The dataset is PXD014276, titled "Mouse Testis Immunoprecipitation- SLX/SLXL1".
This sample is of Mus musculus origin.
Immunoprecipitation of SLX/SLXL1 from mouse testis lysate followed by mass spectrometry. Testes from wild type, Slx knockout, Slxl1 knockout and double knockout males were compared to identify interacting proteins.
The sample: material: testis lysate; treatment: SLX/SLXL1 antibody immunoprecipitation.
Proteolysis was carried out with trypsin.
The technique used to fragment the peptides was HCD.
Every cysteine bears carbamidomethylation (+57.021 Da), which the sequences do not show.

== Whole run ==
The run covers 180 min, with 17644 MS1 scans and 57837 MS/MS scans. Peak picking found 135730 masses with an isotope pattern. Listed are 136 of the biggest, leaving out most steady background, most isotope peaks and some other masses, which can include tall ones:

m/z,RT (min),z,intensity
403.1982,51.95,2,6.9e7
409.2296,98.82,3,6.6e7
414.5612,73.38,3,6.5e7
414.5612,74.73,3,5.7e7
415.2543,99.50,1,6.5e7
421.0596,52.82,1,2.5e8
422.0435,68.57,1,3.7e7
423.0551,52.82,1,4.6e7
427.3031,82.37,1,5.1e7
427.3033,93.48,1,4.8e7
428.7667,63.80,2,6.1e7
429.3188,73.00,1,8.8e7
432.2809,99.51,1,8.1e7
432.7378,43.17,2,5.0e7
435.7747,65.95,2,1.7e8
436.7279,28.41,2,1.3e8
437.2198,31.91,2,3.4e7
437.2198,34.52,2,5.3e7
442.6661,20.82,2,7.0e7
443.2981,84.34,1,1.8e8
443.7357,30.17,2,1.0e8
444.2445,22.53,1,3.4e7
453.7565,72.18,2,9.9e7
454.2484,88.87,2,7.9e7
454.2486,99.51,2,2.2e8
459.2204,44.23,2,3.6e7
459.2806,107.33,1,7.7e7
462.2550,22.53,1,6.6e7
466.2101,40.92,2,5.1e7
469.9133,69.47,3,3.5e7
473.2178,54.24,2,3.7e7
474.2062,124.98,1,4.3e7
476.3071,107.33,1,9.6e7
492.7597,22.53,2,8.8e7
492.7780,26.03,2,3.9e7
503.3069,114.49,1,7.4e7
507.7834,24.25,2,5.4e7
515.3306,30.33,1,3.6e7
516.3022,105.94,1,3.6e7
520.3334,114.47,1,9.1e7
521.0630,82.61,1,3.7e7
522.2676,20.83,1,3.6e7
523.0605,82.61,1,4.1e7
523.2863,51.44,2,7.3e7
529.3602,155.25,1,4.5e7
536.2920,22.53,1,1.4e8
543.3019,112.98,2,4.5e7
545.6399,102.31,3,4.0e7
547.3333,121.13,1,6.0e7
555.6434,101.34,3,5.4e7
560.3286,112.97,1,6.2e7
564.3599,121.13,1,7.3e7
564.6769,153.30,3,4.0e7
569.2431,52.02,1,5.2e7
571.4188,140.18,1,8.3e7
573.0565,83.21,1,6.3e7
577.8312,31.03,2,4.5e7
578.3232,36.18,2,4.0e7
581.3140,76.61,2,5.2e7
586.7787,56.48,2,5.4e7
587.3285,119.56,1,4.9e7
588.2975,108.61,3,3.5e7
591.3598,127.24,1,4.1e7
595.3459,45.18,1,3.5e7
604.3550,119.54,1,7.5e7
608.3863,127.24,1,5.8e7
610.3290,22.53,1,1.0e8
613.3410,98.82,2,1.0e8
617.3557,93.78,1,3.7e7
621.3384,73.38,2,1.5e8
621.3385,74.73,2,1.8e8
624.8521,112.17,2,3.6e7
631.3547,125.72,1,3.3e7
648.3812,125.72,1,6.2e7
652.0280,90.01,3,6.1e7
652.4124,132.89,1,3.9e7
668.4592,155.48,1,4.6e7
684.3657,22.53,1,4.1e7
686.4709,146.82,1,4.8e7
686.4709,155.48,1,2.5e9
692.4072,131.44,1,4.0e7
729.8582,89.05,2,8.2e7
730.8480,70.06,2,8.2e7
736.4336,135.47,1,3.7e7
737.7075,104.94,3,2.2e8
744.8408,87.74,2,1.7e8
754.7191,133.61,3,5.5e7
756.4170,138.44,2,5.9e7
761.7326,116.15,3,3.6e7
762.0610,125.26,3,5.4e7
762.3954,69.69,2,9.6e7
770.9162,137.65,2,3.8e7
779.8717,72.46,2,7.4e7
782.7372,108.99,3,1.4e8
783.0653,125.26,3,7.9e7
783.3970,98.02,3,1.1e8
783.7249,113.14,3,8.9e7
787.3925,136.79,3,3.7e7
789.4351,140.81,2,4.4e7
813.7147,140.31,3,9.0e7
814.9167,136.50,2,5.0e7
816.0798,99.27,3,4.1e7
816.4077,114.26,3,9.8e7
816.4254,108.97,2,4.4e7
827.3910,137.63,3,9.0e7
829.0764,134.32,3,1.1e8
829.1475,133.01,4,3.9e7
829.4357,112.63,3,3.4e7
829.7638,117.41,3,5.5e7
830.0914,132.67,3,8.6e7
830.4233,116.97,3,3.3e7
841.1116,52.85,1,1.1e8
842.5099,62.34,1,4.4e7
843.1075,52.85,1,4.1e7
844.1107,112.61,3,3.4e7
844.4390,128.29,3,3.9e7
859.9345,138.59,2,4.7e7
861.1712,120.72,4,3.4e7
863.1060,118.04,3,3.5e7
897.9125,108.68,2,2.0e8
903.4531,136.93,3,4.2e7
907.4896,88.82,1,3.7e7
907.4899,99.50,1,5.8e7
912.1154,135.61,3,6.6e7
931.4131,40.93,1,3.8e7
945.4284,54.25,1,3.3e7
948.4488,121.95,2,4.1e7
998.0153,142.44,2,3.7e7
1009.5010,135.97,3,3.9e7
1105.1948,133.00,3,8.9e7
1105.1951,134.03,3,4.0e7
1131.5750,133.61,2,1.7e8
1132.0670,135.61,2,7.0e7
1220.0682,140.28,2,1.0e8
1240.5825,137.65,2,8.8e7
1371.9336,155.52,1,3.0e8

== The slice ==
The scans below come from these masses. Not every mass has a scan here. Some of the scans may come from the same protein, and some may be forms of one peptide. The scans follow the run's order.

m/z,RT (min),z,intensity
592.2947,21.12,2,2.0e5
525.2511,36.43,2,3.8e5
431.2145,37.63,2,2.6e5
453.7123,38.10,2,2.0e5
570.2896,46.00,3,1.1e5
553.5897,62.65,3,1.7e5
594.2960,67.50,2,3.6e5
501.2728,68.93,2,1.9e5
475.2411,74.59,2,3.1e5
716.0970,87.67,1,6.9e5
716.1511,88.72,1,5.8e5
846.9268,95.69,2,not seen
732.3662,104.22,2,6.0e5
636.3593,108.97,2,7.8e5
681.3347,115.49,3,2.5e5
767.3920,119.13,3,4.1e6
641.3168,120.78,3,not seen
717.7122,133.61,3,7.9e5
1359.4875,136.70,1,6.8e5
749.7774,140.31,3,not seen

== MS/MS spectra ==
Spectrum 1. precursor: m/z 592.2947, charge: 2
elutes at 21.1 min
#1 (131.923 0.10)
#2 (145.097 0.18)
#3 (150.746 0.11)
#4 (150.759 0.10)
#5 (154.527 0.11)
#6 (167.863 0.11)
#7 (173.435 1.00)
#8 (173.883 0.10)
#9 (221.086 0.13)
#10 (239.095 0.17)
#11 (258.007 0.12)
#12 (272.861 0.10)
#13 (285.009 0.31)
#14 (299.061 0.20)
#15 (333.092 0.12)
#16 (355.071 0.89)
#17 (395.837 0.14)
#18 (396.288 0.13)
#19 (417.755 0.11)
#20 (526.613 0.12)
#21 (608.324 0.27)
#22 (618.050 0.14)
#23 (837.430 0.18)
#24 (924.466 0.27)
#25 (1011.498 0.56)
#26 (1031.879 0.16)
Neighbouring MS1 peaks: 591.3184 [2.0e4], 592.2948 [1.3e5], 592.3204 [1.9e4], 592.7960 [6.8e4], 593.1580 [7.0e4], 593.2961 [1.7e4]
Peak annotations: 145.097 (a2) | 608.324 (y6) | 837.430 (y8) | 924.466 (y9) | 1011.498 (y10)
Proposed peptide: ATSSTQTASTTK - 0.90
Source protein: Leucine-rich repeat-containing protein 46 (Lrrc46, Q9DAP0)

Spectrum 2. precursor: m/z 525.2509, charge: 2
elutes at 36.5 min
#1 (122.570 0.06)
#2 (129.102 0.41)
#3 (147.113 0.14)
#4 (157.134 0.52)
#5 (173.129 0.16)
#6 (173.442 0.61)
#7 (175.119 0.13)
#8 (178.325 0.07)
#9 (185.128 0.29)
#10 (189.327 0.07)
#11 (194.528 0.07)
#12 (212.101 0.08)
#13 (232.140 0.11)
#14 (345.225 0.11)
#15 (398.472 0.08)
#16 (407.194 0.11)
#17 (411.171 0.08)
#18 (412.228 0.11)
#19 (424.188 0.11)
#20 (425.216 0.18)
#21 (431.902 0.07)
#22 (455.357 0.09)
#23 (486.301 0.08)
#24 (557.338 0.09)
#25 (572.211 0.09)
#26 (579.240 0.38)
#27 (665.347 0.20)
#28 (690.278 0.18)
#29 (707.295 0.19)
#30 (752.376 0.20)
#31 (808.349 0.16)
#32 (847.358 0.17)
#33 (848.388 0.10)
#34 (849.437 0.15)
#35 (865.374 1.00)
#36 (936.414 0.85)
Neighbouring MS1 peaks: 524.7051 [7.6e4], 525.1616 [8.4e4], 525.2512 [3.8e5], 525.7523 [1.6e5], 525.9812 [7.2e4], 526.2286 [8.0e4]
Peak annotations: 129.102 (y1-H2O) | 147.113 (y1) | 157.134 (a2) | 185.128 (b2) | 407.194 (y3) | 424.188 (y8-H2O^2) | 579.240 (y5) | 690.278 (y6-NH3) | 707.295 (y6) | 808.349 (y7) | 847.358 (y8-H2O) | 865.374 (y8) | 936.414 (y9)
Proposed peptide: IAGTQGDMEK - 0.99
Source protein: Neuralized-like protein 4 (Neurl4, Q5NCX5)

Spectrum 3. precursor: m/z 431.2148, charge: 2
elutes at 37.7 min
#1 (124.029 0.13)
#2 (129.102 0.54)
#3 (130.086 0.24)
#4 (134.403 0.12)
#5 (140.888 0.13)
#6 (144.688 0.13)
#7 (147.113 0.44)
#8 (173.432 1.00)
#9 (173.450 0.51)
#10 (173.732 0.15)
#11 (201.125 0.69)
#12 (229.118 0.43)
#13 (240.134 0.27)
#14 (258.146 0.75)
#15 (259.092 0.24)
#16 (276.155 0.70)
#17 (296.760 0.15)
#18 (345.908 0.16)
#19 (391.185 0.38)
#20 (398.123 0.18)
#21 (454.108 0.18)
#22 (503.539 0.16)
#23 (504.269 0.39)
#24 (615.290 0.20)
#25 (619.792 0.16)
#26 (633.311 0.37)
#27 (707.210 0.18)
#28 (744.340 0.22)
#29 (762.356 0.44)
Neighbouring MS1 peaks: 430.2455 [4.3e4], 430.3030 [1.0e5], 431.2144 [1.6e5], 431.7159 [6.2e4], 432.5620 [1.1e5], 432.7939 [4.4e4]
Peak annotations: 129.102 (y1-H2O) | 130.086 (y1-NH3) | 147.113 (y1) | 201.125 (a2) | 229.118 (b2) | 258.146 (y2-H2O) | 259.092 (int EE) | 276.155 (y2) | 391.185 (y3) | 504.269 (y4) | 615.290 (y5-H2O) | 633.311 (y5) | 744.340 (y6-H2O) | 762.356 (y6)
Proposed peptide: VEELDEK - 0.99
Source protein: Neuralized-like protein 4 (Neurl4, Q5NCX5)

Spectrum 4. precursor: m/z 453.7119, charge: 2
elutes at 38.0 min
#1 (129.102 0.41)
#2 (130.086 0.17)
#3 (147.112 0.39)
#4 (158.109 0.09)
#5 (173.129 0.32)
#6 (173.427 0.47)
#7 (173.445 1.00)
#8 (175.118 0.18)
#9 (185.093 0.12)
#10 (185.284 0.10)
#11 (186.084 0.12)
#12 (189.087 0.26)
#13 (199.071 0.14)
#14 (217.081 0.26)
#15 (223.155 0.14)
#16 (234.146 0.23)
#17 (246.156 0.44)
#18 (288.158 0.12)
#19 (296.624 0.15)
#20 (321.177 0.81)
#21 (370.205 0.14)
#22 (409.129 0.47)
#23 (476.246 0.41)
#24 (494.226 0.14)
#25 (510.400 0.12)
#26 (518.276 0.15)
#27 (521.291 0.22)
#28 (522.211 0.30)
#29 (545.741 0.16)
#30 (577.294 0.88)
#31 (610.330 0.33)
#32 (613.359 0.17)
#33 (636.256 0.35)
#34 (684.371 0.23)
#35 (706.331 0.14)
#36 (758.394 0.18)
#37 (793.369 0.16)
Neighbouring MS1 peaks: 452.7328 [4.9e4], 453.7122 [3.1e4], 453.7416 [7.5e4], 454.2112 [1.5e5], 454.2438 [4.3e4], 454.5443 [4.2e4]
Peak annotations: 175.118 (y1) | 246.156 (y2) | 476.246 (y4) | 577.294 (y5) | 706.331 (y6) | 793.369 (y7)
Proposed peptide: [Acetyl]-ASETTEAR - 0.95
Source protein: Tripartite motif-containing protein 14 (Trim14, Q8BVW3)

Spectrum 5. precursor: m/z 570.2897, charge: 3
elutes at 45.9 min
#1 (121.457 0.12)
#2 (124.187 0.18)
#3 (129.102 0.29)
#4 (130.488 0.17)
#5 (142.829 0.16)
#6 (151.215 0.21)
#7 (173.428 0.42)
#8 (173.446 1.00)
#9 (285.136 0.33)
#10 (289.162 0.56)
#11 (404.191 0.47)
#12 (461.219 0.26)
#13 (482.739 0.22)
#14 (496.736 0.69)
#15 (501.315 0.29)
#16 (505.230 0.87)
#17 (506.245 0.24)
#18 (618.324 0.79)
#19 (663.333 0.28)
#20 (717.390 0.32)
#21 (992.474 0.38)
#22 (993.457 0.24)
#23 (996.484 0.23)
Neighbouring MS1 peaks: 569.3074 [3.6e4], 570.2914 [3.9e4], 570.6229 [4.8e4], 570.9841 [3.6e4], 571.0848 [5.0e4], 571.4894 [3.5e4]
Peak annotations: 285.136 (b2) | 289.162 (y3) | 404.191 (y4) | 461.219 (b8^2) | 496.736 (b9^2) | 505.230 (y5) | 618.324 (y6) | 663.333 (b5) | 717.390 (y7) | 992.474 (b9)
Proposed peptide: FHQLHGSNAVITN[Deamidated]GGR - 0.99
Source protein: Neuralized-like protein 4 (Neurl4, Q5NCX5)

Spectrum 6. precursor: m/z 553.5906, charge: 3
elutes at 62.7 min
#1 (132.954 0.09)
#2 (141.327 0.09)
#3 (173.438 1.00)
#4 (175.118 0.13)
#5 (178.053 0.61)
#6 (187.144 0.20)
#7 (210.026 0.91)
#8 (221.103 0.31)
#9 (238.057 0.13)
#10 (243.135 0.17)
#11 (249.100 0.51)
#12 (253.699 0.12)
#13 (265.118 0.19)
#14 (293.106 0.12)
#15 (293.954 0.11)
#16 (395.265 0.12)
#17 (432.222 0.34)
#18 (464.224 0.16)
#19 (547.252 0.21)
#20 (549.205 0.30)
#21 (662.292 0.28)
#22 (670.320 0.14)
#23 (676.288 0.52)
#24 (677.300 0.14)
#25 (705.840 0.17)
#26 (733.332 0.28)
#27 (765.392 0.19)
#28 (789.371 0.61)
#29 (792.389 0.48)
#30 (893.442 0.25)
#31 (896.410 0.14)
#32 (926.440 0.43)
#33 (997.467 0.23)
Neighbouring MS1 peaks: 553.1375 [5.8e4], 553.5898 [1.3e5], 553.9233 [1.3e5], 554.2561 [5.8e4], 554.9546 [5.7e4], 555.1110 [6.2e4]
Peak annotations: 175.118 (y1) | 221.103 (a2) | 243.135 (int LE) | 249.100 (b2) | 265.118 (y5-H2O^2) | 432.222 (y4) | 547.252 (y5) | 549.205 (b5) | 662.292 (b6) | 670.320 (y12^2) | 676.288 (y6) | 705.840 (y13^2) | 733.332 (b7) | 789.371 (y7) | 926.440 (y8) | 997.467 (y9)
Proposed peptide: [Gln->pyro-Glu]-QHADNIAHLEDAGER - 0.99
Source protein: Tripartite motif-containing protein 14 (Trim14, Q8BVW3)

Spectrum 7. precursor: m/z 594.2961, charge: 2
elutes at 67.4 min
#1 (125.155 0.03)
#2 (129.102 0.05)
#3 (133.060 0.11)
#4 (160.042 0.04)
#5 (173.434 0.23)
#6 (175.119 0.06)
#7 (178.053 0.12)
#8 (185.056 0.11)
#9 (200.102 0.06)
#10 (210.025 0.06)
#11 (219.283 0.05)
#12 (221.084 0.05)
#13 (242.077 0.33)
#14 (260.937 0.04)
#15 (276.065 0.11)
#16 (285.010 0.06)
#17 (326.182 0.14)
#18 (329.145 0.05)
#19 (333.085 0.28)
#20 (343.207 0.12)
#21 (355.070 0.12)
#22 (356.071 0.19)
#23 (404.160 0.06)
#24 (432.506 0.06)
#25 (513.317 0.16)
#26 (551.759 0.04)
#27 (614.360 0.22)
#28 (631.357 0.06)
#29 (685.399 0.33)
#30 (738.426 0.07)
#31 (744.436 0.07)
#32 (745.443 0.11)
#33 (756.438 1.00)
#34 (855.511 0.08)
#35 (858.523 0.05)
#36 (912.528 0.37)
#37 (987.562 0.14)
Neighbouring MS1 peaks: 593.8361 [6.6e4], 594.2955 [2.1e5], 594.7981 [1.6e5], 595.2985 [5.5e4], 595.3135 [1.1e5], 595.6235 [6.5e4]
Peak annotations: 175.119 (y1) | 276.065 (b2) | 326.182 (y3-NH3) | 333.085 (b3) | 343.207 (y3) | 513.317 (y5) | 614.360 (y6) | 685.399 (y7) | 738.426 (y8-H2O) | 756.438 (y8) | 855.511 (y9) | 912.528 (y10)
Proposed peptide: DCGVAATGLPAR - 0.99
Source protein: Neuralized-like protein 4 (Neurl4, Q5NCX5)

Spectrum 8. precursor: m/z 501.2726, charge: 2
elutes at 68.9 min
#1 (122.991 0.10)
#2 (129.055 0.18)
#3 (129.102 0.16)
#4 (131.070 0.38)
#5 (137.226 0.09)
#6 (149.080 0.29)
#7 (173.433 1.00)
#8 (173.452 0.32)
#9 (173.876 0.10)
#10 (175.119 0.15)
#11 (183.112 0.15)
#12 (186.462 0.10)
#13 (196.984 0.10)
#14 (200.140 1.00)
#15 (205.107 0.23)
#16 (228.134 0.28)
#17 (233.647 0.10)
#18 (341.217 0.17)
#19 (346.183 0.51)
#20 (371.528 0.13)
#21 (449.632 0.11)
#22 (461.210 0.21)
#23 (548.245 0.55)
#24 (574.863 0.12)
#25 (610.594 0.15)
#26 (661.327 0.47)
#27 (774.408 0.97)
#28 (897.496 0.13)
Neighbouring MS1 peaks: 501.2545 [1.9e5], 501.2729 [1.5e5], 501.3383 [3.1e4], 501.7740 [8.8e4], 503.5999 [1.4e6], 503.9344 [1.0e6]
Peak annotations: 175.119 (y1) | 200.140 (a2) | 228.134 (b2) | 341.217 (b3) | 346.183 (y3) | 461.210 (y4) | 548.245 (y5) | 661.327 (y6) | 774.408 (y7)
Proposed peptide: NILLSN[Deamidated]GNR - 0.98
Source protein: Neuralized-like protein 4 (Neurl4, Q5NCX5)

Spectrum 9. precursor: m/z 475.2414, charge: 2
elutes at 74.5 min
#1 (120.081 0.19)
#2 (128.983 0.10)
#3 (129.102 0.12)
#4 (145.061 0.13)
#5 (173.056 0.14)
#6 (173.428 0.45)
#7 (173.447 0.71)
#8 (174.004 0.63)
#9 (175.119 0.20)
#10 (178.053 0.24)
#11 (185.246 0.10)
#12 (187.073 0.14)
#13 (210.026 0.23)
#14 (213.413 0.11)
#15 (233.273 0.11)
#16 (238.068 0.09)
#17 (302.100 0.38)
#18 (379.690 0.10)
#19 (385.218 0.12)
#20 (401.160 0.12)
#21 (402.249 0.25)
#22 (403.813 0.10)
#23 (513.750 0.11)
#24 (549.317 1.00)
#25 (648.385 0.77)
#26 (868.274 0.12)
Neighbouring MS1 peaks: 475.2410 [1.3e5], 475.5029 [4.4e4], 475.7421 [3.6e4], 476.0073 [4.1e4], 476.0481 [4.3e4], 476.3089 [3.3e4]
Peak annotations: 120.081 (immonium F) | 145.061 (a2) | 173.056 (b2) | 175.119 (y1) | 187.073 (int GE) | 302.100 (b3) | 385.218 (y3-NH3) | 402.249 (y3) | 549.317 (y4) | 648.385 (y5)
Proposed peptide: DGEVFQVR - 0.99
Source protein: Neuralized-like protein 4 (Neurl4, Q5NCX5)

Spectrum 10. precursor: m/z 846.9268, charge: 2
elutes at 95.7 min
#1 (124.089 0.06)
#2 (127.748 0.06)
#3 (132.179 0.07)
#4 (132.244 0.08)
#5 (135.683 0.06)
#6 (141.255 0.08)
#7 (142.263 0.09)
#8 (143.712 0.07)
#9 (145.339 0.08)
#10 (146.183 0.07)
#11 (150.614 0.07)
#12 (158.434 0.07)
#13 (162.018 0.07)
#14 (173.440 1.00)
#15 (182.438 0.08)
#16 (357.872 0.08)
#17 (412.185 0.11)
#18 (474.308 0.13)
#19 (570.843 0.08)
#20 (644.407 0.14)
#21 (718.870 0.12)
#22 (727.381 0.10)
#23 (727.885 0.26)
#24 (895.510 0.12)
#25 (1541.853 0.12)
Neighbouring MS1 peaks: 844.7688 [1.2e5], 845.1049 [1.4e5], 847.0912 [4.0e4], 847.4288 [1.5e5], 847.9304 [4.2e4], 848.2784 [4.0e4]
Peak annotations: 474.308 (y4) | 644.407 (y6) | 718.870 (y13-NH3^2) | 727.381 (y13^2) | 895.510 (y8)
Proposed peptide: [Gln->pyro-Glu]-QQPGQEFNHGLVLSR - 0.90
Source protein: Neuralized-like protein 4 (Neurl4, Q5NCX5)

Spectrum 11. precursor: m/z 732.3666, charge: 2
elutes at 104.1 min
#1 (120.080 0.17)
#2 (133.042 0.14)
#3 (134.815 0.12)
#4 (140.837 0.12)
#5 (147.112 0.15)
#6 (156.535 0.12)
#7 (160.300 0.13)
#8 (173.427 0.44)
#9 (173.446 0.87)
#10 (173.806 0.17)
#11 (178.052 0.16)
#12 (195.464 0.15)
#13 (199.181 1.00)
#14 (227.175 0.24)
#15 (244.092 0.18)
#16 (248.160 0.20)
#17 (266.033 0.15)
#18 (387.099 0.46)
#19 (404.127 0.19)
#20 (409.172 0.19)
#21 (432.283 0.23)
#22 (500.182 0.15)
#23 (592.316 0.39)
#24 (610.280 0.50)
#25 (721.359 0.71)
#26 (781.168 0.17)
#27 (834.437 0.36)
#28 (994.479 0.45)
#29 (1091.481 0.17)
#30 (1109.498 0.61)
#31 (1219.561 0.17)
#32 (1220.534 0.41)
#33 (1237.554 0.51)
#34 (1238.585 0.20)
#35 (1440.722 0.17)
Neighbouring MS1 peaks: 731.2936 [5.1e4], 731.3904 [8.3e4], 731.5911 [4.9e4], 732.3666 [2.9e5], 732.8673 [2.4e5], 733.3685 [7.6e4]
Peak annotations: 133.042 (immonium C(cam)) | 147.112 (y1) | 199.181 (a2) | 227.175 (b2) | 244.092 (int QD) | 248.160 (y2) | 432.283 (y4) | 592.316 (y5) | 610.280 (y10-H2O^2) | 721.359 (y6) | 834.437 (y7) | 994.479 (y8) | 1091.481 (y9-H2O) | 1109.498 (y9) | 1219.561 (y10-H2O) | 1220.534 (y10-NH3) | 1237.554 (y10)
Proposed peptide: LIQDCLECLATK - 0.99
Source protein: Tripartite motif-containing protein 14 (Trim14, Q8BVW3)

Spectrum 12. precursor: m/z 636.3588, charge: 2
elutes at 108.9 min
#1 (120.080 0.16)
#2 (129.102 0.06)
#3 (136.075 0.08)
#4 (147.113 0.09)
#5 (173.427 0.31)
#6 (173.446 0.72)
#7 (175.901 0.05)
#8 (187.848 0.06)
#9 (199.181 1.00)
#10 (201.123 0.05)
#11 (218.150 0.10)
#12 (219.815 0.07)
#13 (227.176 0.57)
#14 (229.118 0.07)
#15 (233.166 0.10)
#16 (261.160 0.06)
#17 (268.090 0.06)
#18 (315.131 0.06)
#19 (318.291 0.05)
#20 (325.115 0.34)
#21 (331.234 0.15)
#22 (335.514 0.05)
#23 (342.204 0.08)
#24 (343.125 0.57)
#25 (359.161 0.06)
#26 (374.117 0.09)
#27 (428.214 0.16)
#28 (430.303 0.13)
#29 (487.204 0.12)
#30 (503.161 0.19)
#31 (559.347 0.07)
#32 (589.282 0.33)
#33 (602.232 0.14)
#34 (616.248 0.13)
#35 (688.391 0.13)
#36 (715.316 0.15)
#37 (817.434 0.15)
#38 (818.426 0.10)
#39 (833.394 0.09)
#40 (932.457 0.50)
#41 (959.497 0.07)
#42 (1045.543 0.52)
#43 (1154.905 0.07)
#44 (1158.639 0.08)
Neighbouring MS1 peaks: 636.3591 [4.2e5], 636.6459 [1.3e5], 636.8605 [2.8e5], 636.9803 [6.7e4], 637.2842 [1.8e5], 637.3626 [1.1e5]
Peak annotations: 129.102 (y1-H2O) | 147.113 (y1) | 199.181 (a2) | 201.123 (y2-NH3) | 218.150 (y2) | 227.176 (b2) | 229.118 (int LD) | 331.234 (y3) | 342.204 (int LLD) | 374.117 (int DEE) | 430.303 (y4) | 487.204 (int LDEE) | 503.161 (int DEEE) | 559.347 (y5) | 688.391 (y6) | 817.434 (y7) | 932.457 (y8) | 1045.543 (y9)
Proposed peptide: LLLDEEEVLAK - 0.99
Source protein: Tripartite motif-containing protein 14 (Trim14, Q8BVW3)

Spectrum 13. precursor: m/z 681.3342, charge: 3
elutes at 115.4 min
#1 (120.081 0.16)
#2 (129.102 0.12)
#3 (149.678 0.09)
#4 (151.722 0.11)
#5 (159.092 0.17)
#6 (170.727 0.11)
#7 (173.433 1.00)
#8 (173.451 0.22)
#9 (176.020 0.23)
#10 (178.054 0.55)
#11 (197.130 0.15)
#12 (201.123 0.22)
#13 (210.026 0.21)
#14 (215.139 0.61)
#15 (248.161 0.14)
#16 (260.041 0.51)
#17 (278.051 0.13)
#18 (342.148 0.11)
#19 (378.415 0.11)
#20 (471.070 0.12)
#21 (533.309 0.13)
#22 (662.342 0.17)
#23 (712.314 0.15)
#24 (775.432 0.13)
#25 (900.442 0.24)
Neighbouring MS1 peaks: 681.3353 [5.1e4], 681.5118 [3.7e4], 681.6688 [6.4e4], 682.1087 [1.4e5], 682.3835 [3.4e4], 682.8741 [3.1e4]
Peak annotations: 120.081 (immonium F) | 129.102 (y1-H2O) | 159.092 (immonium W) | 215.139 (a2) | 248.161 (y2) | 533.309 (y4) | 662.342 (y5) | 775.432 (y6) | 900.442 (y15^2)
Proposed peptide: ELPDQHFSPSELEWVTK - 0.90
Source protein: Neuralized-like protein 4 (Neurl4, Q5NCX5)

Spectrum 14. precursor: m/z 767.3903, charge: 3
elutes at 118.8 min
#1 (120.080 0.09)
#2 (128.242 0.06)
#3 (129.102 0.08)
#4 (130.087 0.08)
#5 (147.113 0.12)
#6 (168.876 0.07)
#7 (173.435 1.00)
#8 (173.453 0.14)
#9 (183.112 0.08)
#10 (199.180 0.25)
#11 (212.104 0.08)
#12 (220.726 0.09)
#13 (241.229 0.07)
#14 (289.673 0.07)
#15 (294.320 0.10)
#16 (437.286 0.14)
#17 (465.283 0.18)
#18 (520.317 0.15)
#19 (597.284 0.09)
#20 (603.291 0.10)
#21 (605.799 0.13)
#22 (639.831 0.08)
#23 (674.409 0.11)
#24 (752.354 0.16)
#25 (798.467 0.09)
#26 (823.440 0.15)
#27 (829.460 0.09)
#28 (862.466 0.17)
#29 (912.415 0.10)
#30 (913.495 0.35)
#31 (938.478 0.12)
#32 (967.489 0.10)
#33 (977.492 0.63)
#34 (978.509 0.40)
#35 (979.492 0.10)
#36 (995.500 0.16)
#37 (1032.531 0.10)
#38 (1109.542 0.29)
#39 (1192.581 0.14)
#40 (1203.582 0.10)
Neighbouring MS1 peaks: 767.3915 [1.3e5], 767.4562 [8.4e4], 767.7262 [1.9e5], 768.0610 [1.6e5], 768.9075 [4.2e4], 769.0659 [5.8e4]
Peak annotations: none
Proposed peptide: no peptide assigned

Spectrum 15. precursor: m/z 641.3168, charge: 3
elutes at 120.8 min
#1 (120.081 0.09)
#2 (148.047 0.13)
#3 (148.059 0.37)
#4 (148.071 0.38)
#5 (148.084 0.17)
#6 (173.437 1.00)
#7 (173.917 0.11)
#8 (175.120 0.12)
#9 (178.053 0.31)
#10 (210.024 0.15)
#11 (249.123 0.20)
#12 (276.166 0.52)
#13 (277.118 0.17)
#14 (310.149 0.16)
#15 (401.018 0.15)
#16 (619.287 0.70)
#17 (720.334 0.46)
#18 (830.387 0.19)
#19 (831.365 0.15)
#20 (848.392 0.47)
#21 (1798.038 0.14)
Peak annotations: 120.081 (immonium F) | 175.120 (y1) | 249.123 (a2) | 276.166 (y2) | 277.118 (b2) | 310.149 (y5^2) | 619.287 (y5) | 720.334 (y6) | 830.387 (y7-H2O) | 831.365 (y7-NH3) | 848.392 (y7)
Proposed peptide: EFVEAIGNTLQTPMDTR - 0.90
Source protein: Tripartite motif-containing protein 14 (Trim14, Q8BVW3)

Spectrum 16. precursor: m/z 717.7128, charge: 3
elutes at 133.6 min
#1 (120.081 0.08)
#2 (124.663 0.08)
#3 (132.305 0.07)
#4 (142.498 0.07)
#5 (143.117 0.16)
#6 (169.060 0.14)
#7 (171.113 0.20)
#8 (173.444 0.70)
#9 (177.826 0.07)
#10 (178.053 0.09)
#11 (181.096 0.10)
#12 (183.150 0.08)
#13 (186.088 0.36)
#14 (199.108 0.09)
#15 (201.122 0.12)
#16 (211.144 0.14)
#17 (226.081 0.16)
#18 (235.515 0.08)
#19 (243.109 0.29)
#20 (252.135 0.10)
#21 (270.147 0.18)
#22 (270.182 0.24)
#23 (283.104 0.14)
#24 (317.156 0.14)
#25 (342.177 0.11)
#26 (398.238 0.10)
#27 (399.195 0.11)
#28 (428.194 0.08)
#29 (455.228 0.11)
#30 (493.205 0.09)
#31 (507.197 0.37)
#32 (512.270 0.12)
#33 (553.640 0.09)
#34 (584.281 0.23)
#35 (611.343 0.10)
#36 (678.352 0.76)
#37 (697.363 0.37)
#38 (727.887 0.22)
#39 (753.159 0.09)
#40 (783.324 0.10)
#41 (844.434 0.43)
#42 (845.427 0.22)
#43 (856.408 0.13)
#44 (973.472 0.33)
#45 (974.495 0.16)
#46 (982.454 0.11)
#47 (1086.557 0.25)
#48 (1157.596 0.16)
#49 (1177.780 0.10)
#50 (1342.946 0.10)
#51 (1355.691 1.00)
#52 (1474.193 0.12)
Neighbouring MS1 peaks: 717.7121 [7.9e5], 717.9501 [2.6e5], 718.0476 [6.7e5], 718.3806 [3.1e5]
Peak annotations: 120.081 (immonium F) | 143.117 (int GI-CO) | 169.060 (b2-NH3) | 171.113 (int GI) | 181.096 (int PT-H2O) | 186.088 (b2) | 199.108 (int PT) | 243.109 (int QN) | 252.135 (int PTA-H2O) | 270.147 (int PTA) | 270.182 (int VGI) | 283.104 (b3-NH3) | 342.177 (int NQV) | 398.238 (int QVGI) | 428.194 (b4) | 455.228 (y4) | 512.270 (int PTALE) | 584.281 (b6) | 678.352 (y12^2) | 697.363 (b7) | 727.887 (y13^2) | 844.434 (y7) | 973.472 (y8) | 974.495 (b18^2) | 1086.557 (y9) | 1157.596 (y10) | 1355.691 (y12)
Proposed peptide: GQNQVGIVPTALEFLENHGK - 0.99
Source protein: Neuralized-like protein 4 (Neurl4, Q5NCX5)

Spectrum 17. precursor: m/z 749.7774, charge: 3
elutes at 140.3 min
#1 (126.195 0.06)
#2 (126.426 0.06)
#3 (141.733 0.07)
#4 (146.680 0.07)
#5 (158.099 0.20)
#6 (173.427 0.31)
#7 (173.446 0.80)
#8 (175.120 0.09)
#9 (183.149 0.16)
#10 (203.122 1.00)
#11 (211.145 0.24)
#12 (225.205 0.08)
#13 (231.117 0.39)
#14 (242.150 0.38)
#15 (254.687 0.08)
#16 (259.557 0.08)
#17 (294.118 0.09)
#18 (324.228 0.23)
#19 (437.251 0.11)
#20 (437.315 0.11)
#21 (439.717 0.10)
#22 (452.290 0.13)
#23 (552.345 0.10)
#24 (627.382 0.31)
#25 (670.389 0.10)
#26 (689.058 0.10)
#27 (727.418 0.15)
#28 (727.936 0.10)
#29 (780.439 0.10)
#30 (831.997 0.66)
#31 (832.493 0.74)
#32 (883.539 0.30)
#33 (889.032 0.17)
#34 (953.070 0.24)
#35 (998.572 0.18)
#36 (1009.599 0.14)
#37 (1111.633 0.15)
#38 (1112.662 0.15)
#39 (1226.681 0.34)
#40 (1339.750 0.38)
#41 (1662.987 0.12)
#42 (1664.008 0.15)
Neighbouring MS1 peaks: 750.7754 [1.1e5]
Peak annotations: 175.120 (y1) | 183.149 (int LP-CO) | 203.122 (a2) | 211.145 (int LP) | 231.117 (b2) | 242.150 (int IGA) | 324.228 (int LPL) | 437.315 (int LPLL) | 452.290 (int QPIL) | 552.345 (int PLLLD) | 627.382 (y5) | 670.389 (y11^2) | 831.997 (y14^2) | 832.493 (y14^2 isotope) | 883.539 (y7) | 998.572 (y8) | 1111.633 (y9) | 1226.681 (y10) | 1339.750 (y11) | 1662.987 (y14)
Proposed peptide: MVIGALPLLLDLDKQPILER - 0.90
Source protein: Leucine-rich repeat-containing protein 46 (Lrrc46, Q9DAP0)

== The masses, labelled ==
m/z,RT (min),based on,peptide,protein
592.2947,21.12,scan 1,ATSSTQTASTTK,Lrrc46
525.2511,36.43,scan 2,IAGTQGDMEK,Neurl4
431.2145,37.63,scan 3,VEELDEK,Neurl4
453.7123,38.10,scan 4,[Acetyl]-ASETTEAR,Trim14
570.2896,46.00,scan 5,FHQLHGSNAVITN[Deamidated]GGR,Neurl4
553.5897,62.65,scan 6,[Gln->pyro-Glu]-QHADNIAHLEDAGER,Trim14
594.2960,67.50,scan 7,DCGVAATGLPAR,Neurl4
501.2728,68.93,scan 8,NILLSN[Deamidated]GNR,Neurl4
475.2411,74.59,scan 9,DGEVFQVR,Neurl4
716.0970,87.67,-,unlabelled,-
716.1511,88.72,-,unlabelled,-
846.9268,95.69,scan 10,[Gln->pyro-Glu]-QQPGQEFNHGLVLSR,Neurl4
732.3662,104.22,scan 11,LIQDCLECLATK,Trim14
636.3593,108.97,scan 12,LLLDEEEVLAK,Trim14
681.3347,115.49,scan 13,ELPDQHFSPSELEWVTK,Neurl4
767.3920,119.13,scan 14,unlabelled,-
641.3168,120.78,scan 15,EFVEAIGNTLQTPMDTR,Trim14
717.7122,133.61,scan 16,GQNQVGIVPTALEFLENHGK,Neurl4
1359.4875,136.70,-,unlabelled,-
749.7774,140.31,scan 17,MVIGALPLLLDLDKQPILER,Lrrc46

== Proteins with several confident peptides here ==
- Scans 1 and 17: 2 peptides of Leucine-rich repeat-containing protein 46 (Lrrc46, Q9DAP0). These scans cover residues 157-176 and 269-280 of its 323 residues.
- Scans 2, 3, 5, 7, 8, 9, 10, 13 and 16: 9 peptides of Neuralized-like protein 4 (Neurl4, Q5NCX5). These scans cover residues 66-80, 179-190, 564-571, 721-736, 962-968, 1122-1150, 1304-1313 and 1532-1548 of its 1563 residues.
- Scans 4, 6, 11, 12 and 15: 5 peptides of Tripartite motif-containing protein 14 (Trim14, Q8BVW3). These scans cover residues 2-9, 69-80, 83-97, 118-128 and 212-228 of its 440 residues.